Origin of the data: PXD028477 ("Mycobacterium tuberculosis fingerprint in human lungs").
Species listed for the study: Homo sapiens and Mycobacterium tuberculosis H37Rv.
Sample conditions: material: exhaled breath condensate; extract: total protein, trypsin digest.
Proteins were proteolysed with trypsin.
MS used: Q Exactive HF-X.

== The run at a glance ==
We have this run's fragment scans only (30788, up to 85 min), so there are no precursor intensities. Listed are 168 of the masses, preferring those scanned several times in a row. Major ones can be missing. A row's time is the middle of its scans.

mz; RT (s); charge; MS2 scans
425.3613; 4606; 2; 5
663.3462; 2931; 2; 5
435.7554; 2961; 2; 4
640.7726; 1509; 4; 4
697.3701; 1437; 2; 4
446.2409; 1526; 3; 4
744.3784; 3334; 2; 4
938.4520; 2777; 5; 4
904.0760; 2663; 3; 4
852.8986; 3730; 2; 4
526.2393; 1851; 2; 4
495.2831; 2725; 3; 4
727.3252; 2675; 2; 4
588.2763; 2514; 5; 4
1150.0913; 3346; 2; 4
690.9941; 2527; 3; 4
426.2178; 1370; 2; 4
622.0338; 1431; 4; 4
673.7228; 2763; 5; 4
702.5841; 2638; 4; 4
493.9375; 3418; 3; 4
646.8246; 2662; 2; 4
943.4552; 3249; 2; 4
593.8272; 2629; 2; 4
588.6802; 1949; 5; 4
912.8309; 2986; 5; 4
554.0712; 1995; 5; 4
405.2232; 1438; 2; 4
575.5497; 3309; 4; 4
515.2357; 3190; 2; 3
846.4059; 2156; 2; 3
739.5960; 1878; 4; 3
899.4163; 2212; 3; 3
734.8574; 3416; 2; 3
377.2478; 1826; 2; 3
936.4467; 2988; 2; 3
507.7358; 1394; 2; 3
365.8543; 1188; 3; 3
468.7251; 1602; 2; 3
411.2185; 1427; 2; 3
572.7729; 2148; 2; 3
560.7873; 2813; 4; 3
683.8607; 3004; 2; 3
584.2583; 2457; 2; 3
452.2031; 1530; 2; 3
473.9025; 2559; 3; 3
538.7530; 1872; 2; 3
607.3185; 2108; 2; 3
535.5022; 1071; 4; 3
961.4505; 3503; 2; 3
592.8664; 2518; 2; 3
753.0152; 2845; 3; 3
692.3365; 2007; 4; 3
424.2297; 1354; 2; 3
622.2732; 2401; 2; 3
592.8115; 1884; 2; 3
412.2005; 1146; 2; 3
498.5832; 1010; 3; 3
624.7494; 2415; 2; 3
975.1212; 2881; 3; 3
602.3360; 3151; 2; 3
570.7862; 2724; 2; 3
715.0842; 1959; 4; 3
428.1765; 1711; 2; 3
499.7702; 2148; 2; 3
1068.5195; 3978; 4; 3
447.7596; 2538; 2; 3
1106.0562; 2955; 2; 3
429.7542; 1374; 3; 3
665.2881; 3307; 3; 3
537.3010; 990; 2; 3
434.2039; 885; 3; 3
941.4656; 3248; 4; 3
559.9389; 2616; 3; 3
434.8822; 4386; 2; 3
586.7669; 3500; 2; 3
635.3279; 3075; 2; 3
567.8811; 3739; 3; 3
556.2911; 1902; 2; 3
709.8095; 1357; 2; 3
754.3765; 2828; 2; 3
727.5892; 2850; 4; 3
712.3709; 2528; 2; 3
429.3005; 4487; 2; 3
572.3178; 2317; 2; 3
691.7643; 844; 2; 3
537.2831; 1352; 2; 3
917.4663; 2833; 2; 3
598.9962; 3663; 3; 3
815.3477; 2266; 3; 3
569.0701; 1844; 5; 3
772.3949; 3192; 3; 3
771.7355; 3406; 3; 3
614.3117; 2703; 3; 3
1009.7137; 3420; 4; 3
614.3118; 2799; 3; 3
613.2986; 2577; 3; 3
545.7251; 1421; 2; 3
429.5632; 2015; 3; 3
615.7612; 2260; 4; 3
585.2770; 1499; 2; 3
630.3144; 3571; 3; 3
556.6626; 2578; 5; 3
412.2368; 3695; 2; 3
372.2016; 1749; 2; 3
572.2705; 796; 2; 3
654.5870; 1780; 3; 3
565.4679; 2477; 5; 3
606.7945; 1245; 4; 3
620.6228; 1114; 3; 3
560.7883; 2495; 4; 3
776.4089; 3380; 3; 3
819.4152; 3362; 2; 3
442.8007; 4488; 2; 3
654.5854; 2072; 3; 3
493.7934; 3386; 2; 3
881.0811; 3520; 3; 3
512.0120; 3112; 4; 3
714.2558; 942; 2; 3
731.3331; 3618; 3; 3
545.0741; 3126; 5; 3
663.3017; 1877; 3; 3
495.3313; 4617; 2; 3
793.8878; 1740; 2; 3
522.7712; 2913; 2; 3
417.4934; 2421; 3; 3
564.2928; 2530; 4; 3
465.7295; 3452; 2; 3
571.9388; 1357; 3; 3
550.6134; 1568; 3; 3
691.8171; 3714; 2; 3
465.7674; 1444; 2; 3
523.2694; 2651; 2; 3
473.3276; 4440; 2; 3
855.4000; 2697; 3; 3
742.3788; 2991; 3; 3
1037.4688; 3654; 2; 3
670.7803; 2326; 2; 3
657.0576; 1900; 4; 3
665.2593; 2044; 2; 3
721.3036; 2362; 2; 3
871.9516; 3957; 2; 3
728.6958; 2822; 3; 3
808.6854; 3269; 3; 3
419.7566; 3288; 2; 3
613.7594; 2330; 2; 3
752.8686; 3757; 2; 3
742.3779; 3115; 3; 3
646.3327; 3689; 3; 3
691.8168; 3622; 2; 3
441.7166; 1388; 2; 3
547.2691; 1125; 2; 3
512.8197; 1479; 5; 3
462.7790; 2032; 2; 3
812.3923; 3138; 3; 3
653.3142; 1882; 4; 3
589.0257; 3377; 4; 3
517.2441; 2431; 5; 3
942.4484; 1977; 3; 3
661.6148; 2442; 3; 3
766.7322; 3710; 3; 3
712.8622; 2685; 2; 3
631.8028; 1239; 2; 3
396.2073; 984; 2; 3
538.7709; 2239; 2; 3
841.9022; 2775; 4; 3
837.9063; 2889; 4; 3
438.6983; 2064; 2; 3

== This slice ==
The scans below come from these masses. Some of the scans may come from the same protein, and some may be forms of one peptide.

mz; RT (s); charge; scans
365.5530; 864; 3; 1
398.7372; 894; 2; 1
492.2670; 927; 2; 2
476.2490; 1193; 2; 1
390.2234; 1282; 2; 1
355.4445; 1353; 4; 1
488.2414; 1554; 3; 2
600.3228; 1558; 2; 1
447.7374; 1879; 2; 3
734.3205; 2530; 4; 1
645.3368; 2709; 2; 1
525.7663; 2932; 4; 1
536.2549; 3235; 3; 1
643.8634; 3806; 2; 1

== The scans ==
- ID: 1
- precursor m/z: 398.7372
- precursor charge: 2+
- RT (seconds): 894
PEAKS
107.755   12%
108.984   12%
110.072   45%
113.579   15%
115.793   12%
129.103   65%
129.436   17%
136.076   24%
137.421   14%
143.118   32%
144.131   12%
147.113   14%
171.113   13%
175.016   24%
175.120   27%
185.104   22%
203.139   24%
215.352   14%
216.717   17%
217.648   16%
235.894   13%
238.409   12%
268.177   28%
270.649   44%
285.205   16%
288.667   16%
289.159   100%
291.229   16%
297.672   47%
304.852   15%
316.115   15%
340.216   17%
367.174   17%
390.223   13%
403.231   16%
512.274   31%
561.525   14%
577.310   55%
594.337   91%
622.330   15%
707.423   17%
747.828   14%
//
Likeliest peptide: KRPPDLA
Certainty: 70%
Identified fragments: y(2) = 203.139 | b(2)-NH3 = 268.177 | b(2) = 285.205 | b(5)-H2O^2 = 288.667 | b(5)-NH3^2 = 289.159 | b(5)^2 = 297.672 | precursor-NH3^2 = 390.223 | y(5) = 512.274 | b(5)-NH3 = 577.310 | b(5) = 594.337 | b(6) = 707.423

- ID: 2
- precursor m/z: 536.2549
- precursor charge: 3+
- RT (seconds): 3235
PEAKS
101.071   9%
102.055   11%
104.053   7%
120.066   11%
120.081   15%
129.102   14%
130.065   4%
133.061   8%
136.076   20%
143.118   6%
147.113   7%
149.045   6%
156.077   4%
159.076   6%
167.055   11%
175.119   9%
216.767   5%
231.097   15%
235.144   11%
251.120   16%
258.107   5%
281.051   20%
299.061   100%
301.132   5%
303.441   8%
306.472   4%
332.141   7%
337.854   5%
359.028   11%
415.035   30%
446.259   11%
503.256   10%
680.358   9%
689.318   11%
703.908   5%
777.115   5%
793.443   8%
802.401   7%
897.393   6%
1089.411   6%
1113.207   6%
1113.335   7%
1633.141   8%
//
Likeliest peptide: unknown

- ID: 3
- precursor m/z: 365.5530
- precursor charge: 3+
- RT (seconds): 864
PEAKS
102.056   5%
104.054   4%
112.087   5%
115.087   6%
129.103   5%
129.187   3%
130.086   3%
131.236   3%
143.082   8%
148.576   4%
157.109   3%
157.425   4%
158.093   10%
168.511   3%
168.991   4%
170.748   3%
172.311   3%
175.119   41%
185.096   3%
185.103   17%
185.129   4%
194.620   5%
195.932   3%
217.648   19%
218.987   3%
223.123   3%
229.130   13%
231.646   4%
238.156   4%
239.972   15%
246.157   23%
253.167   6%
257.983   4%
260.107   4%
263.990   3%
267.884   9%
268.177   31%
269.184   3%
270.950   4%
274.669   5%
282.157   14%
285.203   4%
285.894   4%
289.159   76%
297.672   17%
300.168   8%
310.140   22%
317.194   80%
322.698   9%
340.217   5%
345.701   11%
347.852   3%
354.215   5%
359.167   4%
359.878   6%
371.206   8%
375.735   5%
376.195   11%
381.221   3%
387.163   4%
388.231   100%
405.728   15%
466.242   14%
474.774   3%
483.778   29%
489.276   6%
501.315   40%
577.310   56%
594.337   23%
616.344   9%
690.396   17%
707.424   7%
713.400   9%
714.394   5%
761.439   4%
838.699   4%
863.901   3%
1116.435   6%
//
Likeliest peptide: KRPPDLAAAR
Certainty: 99%
Identified fragments: imm R-NH3 = 112.087 | int AA-CO = 115.087 | int AA = 143.082 | y(1)-H2O = 157.109 | y(1)-NH3 = 158.093 | y(1) = 175.119 | int LA = 185.129 | y(4)^2 = 194.620 | y(2)-NH3 = 229.130 | b(4)-NH3^2 = 231.646 | y(2) = 246.157 | b(2)-NH3 = 268.177 | b(2) = 285.203 | b(5)-NH3^2 = 289.159 | b(5)^2 = 297.672 | y(3)-NH3 = 300.168 | int PPD = 310.140 | y(3) = 317.194 | b(6)-NH3^2 = 345.701 | b(6)^2 = 354.215 | precursor-NH3^3 = 359.878 | y(4)-NH3 = 371.206 | b(7)-NH3^2 = 381.221 | y(4) = 388.231 | y(8)^2 = 405.728 | int RPPD = 466.242 | y(9)-H2O^2 = 474.774 | y(9)^2 = 483.778 | y(5) = 501.315 | b(5)-NH3 = 577.310 | b(5) = 594.337 | y(6) = 616.344 | b(6)-NH3 = 690.396 | b(6) = 707.424 | y(7) = 713.400 | b(7)-NH3 = 761.439

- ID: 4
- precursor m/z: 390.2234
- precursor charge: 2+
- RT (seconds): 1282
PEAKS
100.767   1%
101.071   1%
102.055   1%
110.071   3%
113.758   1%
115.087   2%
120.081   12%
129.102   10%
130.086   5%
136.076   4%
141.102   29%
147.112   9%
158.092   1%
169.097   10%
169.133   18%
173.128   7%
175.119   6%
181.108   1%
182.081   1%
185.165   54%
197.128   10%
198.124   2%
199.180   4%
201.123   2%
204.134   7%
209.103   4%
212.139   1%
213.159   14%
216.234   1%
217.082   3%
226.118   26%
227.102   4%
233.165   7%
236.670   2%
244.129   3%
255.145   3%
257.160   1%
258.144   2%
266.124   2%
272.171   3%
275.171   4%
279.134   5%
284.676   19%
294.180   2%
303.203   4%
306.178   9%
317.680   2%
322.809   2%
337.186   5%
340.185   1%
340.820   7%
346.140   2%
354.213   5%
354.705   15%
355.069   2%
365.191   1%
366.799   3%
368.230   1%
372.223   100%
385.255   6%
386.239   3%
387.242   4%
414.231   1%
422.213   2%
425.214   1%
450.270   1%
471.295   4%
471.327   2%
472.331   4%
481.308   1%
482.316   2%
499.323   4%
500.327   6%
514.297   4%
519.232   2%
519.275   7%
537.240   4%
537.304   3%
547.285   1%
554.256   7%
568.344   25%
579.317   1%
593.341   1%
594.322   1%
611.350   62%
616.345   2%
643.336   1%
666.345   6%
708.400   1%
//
Likeliest peptide: none found
Part of the spectrum fits: AHGVGDPSGFVK, 3+, precursor 390.87. Ions: y(1) = 147.112 | b(2) = 209.103 | b(3) = 266.124 | b(4) = 365.191 | b(5) = 422.213 | y(4) = 450.270 | b(6) = 537.240 | y(5) = 537.304

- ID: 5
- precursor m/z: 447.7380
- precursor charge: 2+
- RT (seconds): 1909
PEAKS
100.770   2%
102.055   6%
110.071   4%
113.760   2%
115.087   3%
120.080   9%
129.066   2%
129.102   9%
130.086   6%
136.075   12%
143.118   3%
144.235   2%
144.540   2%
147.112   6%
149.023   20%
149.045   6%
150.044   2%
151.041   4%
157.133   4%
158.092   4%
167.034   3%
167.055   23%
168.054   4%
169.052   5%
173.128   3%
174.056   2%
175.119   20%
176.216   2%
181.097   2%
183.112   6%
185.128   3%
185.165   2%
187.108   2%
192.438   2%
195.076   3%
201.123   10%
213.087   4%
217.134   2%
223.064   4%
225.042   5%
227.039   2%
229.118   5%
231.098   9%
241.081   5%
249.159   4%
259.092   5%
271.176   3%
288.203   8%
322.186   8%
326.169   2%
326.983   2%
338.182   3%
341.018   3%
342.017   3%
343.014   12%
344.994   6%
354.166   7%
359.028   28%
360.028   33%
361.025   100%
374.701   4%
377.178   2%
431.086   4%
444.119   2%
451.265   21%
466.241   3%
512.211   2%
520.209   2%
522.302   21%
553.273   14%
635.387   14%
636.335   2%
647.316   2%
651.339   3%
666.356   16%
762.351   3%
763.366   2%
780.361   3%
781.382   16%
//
Likeliest peptide: LDLSQYR
Certainty: 99%
Identified fragments: imm Y = 136.075 | y(1)-NH3 = 158.092 | y(1) = 175.119 | a(2) = 201.123 | b(2) = 229.118 | y(2) = 338.182 | y(3) = 466.241 | y(4) = 553.273 | y(5) = 666.356 | y(6)-H2O = 763.366 | y(6) = 781.382

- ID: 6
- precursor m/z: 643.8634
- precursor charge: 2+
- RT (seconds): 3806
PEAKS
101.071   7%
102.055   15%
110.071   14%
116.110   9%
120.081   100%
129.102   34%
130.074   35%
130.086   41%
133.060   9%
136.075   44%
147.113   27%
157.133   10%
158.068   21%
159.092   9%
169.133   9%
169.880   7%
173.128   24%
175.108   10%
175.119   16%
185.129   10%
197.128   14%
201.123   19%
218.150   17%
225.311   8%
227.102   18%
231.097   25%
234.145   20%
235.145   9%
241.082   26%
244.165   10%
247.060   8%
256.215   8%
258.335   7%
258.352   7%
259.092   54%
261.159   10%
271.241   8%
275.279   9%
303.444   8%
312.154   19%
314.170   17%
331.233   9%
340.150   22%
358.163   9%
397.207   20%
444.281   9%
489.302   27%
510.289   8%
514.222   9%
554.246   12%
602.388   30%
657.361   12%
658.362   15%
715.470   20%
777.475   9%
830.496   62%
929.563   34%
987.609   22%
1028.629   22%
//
Likeliest peptide: EEVVDLIGTLAK
Certainty: 99%
Identified fragments: a(1) = 102.055 | y(1)-H2O = 129.102 | y(1)-NH3 = 130.086 | y(1) = 147.113 | int LA-CO = 157.133 | int LA = 185.129 | y(2)-NH3 = 201.123 | y(2) = 218.150 | a(2) = 231.097 | b(2)-H2O = 241.082 | b(2) = 259.092 | int VVD = 314.170 | y(3) = 331.233 | b(3)-H2O = 340.150 | b(3) = 358.163 | y(5) = 489.302 | b(5)-H2O = 554.246 | y(6) = 602.388 | y(7) = 715.470 | y(8) = 830.496 | y(9) = 929.563 | y(10) = 1028.629

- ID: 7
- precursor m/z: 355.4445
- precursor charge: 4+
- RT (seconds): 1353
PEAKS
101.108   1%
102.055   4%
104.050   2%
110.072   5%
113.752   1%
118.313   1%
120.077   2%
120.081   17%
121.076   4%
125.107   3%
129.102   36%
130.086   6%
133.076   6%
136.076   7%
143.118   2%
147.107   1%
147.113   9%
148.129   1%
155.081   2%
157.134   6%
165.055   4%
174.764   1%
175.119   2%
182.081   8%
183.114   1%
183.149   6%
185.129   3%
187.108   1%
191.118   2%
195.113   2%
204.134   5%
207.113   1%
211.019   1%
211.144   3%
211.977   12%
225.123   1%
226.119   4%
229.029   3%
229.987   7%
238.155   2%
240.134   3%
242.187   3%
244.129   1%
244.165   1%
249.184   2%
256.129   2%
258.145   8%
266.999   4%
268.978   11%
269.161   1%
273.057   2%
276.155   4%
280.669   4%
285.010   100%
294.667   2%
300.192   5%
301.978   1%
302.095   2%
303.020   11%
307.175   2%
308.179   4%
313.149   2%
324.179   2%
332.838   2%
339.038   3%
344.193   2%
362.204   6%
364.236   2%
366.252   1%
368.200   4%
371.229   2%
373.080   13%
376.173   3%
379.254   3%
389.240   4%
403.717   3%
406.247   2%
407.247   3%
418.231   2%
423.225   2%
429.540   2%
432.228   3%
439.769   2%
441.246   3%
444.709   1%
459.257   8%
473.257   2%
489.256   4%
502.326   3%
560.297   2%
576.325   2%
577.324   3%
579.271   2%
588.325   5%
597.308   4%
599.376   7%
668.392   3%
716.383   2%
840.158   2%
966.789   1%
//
Likeliest peptide: THHLVFAGPPGTGK
Certainty: 99%
Identified fragments: imm K = 101.108 | imm H = 110.072 | imm F = 120.081 | y(1)-H2O = 129.102 | y(1)-NH3 = 130.086 | y(1) = 147.113 | y(2)-NH3 = 187.108 | y(2) = 204.134 | b(5)^2 = 294.667 | y(4)-H2O = 344.193 | y(4) = 362.204 | b(6)^2 = 368.200 | b(3) = 376.173 | b(7)^2 = 403.717 | b(8)-H2O^2 = 423.225 | b(8)^2 = 432.228 | y(5)-H2O = 441.246 | y(5) = 459.257 | b(4) = 489.256 | b(5) = 588.325

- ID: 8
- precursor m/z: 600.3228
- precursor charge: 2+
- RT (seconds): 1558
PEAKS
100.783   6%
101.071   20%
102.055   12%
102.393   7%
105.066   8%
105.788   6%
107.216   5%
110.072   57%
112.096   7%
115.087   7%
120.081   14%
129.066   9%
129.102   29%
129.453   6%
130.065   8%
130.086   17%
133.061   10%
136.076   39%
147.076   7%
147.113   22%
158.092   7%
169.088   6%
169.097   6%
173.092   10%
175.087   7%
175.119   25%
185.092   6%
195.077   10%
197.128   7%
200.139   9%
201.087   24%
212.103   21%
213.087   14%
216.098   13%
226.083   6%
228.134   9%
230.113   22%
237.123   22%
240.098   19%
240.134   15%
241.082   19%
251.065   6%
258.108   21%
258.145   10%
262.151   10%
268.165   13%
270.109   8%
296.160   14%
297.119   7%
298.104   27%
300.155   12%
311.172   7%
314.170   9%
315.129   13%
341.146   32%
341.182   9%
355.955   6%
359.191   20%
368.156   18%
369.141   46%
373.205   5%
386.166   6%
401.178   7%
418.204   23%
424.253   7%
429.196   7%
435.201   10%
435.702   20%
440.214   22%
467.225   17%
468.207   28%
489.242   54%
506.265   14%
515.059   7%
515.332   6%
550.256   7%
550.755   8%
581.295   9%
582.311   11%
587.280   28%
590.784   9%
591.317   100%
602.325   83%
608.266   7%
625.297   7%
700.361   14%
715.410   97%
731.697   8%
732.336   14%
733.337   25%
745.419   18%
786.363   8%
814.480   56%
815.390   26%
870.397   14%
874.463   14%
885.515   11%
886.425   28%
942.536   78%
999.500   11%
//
Likeliest peptide: QEGAVIIAGGER
Certainty: 99%
Identified fragments: a(1) = 101.071 | imm E = 102.055 | int GA = 129.066 | y(1)-NH3 = 158.092 | y(1) = 175.119 | int GAV = 228.134 | a(2) = 230.113 | b(2)-H2O = 240.098 | b(2)-NH3 = 241.082 | b(2) = 258.108 | b(3)-H2O = 297.119 | b(3)-NH3 = 298.104 | b(3) = 315.129 | b(4)-H2O = 368.156 | b(4)-NH3 = 369.141 | b(4) = 386.166 | y(4)-NH3 = 401.178 | y(4) = 418.204 | b(5)-H2O = 467.225 | b(5)-NH3 = 468.207 | y(5) = 489.242 | b(6)-NH3 = 581.295 | precursor-H2O^2 = 591.317 | y(6) = 602.325 | y(7) = 715.410 | y(8) = 814.480 | y(9) = 885.515 | y(10) = 942.536
Probable co-eluting peptide: EAIADLGGNPDK, 2+, precursor 600.30. Ions: y(1) = 147.113 | b(2) = 201.087 | b(3) = 314.170 | y(3) = 359.191 | y(6) = 587.280 | y(7) = 700.361 | y(8) = 815.390 | y(9) = 886.425

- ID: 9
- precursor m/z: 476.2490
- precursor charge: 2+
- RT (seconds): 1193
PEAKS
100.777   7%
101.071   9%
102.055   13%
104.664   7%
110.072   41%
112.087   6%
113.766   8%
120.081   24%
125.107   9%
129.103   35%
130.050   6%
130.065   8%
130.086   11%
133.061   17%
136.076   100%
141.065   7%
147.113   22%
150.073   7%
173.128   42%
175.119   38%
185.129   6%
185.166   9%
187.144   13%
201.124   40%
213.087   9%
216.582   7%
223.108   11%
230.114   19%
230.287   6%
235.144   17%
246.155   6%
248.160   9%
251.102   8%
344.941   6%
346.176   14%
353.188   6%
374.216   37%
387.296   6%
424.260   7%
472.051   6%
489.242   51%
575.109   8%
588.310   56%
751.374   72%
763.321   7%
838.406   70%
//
Likeliest peptide: LSYVDQAR
Certainty: 99%
Identified fragments: imm Q = 101.071 | imm R-NH3 = 112.087 | imm Y = 136.076 | a(2) = 173.128 | y(1) = 175.119 | b(2) = 201.124 | int SY-CO = 223.108 | y(2) = 246.155 | int SY = 251.102 | b(3)-H2O = 346.176 | y(3) = 374.216 | y(4) = 489.242 | y(5) = 588.310 | y(6) = 751.374 | y(7) = 838.406

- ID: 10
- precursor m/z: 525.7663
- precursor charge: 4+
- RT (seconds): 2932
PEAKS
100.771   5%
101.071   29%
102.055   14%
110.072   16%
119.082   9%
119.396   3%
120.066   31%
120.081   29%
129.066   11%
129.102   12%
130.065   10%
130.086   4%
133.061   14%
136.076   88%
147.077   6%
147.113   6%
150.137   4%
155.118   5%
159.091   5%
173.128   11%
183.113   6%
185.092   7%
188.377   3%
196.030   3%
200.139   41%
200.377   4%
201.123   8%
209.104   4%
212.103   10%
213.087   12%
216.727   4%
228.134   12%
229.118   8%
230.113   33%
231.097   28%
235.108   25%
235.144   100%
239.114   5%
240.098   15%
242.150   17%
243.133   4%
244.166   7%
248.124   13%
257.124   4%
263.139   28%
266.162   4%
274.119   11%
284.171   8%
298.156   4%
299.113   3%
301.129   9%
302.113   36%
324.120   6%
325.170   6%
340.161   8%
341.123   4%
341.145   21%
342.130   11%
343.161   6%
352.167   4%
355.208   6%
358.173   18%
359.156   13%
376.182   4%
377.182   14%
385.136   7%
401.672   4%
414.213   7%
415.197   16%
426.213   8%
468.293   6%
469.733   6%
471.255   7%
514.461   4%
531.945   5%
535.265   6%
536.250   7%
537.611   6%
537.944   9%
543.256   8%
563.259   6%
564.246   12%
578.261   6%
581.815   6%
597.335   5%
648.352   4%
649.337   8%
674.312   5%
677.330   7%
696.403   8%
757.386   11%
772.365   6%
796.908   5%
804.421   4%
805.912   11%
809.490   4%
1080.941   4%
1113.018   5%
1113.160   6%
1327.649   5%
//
Likeliest peptide: NIDFPSYTSHELVEIAHK
Certainty: 99%
Identified fragments: imm E = 102.055 | imm H = 110.072 | imm F = 120.081 | y(1)-H2O = 129.102 | y(1)-NH3 = 130.086 | imm Y = 136.076 | y(1) = 147.113 | a(2) = 200.139 | b(2) = 228.134 | y(2)-H2O = 266.162 | y(2) = 284.171 | b(3) = 343.161 | y(3) = 355.208 | y(4) = 468.293 | y(14)^3 = 537.611 | y(14)^3+i = 537.944 | y(10)^2 = 581.815 | y(5) = 597.335 | b(6) = 674.312 | y(6) = 696.403 | y(13)^2 = 757.386 | y(14)-H2O^2 = 796.908 | y(14)^2 = 805.912 | y(7) = 809.490

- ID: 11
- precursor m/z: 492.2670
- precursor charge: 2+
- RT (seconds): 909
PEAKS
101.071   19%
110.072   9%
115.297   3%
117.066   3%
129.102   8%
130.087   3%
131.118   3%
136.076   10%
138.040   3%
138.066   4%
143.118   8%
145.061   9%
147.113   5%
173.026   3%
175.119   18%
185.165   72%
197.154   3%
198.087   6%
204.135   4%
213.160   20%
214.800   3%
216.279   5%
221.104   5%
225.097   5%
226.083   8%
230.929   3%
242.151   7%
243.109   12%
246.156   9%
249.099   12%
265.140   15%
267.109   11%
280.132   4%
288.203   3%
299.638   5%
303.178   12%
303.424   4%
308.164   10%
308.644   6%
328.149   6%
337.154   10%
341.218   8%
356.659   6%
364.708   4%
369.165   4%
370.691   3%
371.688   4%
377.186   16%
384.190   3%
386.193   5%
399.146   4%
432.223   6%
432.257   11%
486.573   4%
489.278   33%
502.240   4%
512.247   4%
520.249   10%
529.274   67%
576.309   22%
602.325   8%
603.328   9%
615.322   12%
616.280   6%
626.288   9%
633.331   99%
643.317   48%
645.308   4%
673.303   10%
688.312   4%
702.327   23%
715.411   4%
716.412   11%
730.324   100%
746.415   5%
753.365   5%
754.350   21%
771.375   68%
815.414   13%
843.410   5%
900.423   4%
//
Likeliest peptide: VIQNPEGAR
Certainty: 99%
Identified fragments: imm Q = 101.071 | y(1) = 175.119 | a(2) = 185.165 | b(2) = 213.160 | y(2) = 246.156 | y(5)^2 = 265.140 | y(3) = 303.178 | b(3) = 341.218 | y(7)-H2O^2 = 377.186 | y(7)^2 = 386.193 | y(4) = 432.223 | y(5)-NH3 = 512.247 | y(5) = 529.274 | y(6)-NH3 = 626.288 | y(6) = 643.317 | y(7)-H2O = 753.365 | y(7)-NH3 = 754.350 | y(7) = 771.375

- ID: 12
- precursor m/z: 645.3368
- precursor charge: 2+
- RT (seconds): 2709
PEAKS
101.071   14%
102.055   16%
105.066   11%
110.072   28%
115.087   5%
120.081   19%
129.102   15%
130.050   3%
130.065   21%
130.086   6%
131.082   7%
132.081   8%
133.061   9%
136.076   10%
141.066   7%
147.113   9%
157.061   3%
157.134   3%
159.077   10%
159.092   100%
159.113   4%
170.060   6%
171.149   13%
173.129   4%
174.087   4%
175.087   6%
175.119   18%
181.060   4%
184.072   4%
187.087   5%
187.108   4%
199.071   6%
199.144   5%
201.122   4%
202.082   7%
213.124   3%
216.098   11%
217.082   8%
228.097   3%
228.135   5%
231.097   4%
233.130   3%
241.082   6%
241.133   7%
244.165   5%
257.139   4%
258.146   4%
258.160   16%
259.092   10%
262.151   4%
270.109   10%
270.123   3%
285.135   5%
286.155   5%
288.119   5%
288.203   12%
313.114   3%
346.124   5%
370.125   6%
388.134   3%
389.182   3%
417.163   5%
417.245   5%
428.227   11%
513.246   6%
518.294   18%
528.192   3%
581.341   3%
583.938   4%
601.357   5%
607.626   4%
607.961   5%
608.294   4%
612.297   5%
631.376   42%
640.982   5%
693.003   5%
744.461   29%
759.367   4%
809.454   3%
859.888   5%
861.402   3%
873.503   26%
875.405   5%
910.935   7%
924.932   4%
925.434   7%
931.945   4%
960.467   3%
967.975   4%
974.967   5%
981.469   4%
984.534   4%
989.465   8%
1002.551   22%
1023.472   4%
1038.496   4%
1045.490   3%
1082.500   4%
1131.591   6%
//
Likeliest peptide: ASEEEILTEIR
Certainty: 90%
Identified fragments: imm E = 102.055 | a(2) = 131.082 | b(2)-H2O = 141.066 | b(2) = 159.077 | y(1) = 175.119 | b(3)-H2O = 270.109 | b(3) = 288.119 | y(2) = 288.203 | int SEE = 346.124 | int EEE-H2O = 370.125 | int EEE = 388.134 | b(4) = 417.163 | y(3) = 417.245 | y(4) = 518.294 | b(5)-H2O = 528.192 | y(5) = 631.376 | y(6) = 744.461 | y(7) = 873.503 | y(8)-H2O = 984.534 | y(8) = 1002.551 | y(9) = 1131.591

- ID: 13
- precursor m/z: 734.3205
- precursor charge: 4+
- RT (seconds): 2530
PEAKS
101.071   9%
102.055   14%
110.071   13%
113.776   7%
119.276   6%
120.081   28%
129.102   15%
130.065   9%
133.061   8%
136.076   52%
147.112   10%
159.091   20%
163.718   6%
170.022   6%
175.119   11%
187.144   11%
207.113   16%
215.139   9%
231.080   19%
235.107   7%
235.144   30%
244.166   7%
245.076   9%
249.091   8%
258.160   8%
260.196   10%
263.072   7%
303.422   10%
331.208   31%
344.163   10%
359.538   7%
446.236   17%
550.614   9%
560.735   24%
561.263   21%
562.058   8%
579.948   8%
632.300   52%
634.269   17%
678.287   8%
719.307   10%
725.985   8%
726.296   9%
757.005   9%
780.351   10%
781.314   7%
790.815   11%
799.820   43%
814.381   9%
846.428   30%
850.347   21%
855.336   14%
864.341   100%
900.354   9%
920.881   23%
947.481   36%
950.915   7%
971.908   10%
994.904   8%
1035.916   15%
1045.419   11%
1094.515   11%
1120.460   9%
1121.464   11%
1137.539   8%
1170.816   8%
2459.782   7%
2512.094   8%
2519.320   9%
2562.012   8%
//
Likeliest peptide: LDHSEHAGSGEFSDEELM(+15.99)TITADDVGR
Certainty: 99%
Identified fragments: imm E = 102.055 | imm H = 110.071 | imm F = 120.081 | y(1) = 175.119 | int TI-CO = 187.144 | int FS-CO = 207.113 | int TI = 215.139 | int M(+15.99)T-H2O = 231.080 | int FS = 235.107 | int DE = 245.076 | int M(+15.99)T = 249.091 | y(3) = 331.208 | y(4) = 446.236 | b(11)^2 = 560.735 | y(5) = 561.263 | y(6) = 632.300 | b(12)^2 = 634.269 | b(6) = 719.307 | b(14)-H2O^2 = 726.296 | b(15)-H2O^2 = 790.815 | b(15)^2 = 799.820 | y(8) = 846.428 | b(16)-H2O^2 = 855.336 | b(16)^2 = 864.341 | b(17)^2 = 920.881 | y(9) = 947.481 | b(19)-H2O^2 = 1035.916 | y(10) = 1094.515 | b(11) = 1120.460 | b(11)+i = 1121.464

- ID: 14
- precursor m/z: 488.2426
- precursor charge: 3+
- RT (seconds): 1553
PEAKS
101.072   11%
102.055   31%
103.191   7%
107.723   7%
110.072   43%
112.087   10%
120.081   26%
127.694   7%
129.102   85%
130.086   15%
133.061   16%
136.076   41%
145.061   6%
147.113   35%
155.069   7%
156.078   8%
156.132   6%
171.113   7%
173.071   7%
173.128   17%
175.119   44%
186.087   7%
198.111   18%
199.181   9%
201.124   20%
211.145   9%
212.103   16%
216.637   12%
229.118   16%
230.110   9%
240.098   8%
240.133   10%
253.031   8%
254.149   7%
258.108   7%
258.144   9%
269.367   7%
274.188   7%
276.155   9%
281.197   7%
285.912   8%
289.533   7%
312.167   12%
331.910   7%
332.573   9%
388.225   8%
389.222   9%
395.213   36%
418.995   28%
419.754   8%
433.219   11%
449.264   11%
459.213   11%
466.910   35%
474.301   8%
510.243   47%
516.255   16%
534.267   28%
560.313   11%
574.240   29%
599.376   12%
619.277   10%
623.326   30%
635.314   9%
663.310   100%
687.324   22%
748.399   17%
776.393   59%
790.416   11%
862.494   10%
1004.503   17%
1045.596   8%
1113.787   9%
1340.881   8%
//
Likeliest peptide: RFETELLDHM(+15.99)R
Certainty: 99%
Identified fragments: imm E = 102.055 | imm H = 110.072 | imm R-NH3 = 112.087 | imm F = 120.081 | y(1) = 175.119 | y(3)-CH4SO^2 = 198.111 | y(3)^2 = 230.110 | y(3)-CH4SO = 395.213 | b(3) = 433.219 | y(3) = 459.213 | precursor-CH4SO^3 = 466.910 | y(4)-CH4SO = 510.243 | b(4)-H2O = 516.255 | b(4) = 534.267 | y(4) = 574.240 | y(5)-CH4SO = 623.326 | a(5) = 635.314 | b(5) = 663.310 | y(5) = 687.324 | a(6) = 748.399 | b(6) = 776.393 | b(8) = 1004.503

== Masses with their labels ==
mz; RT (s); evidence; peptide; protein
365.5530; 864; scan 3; KRPPDLAAAR; eccA3
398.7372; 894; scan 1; KRPPDLA (uncertain); eccA3, if the peptide is right
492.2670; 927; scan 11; VIQNPEGAR; Hsp70 family protein (A0ABD4Q790)
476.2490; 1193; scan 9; LSYVDQAR; ettA
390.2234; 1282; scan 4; unlabelled; -
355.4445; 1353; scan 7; THHLVFAGPPGTGK; eccA3
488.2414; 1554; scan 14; RFETELLDHM(+15.99)R; atpA
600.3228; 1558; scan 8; QEGAVIIAGGER; Rv0458
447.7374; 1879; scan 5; LDLSQYR; atpA
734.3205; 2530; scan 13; LDHSEHAGSGEFSDEELM(+15.99)TITADDVGR; eccA3
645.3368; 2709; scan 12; ASEEEILTEIR; atpA
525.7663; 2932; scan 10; NIDFPSYTSHELVEIAHK; eccA3
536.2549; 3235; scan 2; unlabelled; -
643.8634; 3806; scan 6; EEVVDLIGTLAK; htpG

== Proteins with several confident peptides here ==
- Scans 3, 7, 10 and 13: 4 peptides of ESX-3 secretion system protein EccA3 (eccA3, P9WPI3, Mycobacterium tuberculosis). These scans cover residues 56-65, 378-391, 509-526 and 590-616 of its 631 residues. Scan 1 may belong here too.
- Scans 5, 12 and 14: 3 peptides of ATP synthase subunit alpha (atpA, P9WPU7, Mycobacterium tuberculosis). These scans cover residues 395-401 and 466-487 of its 549 residues.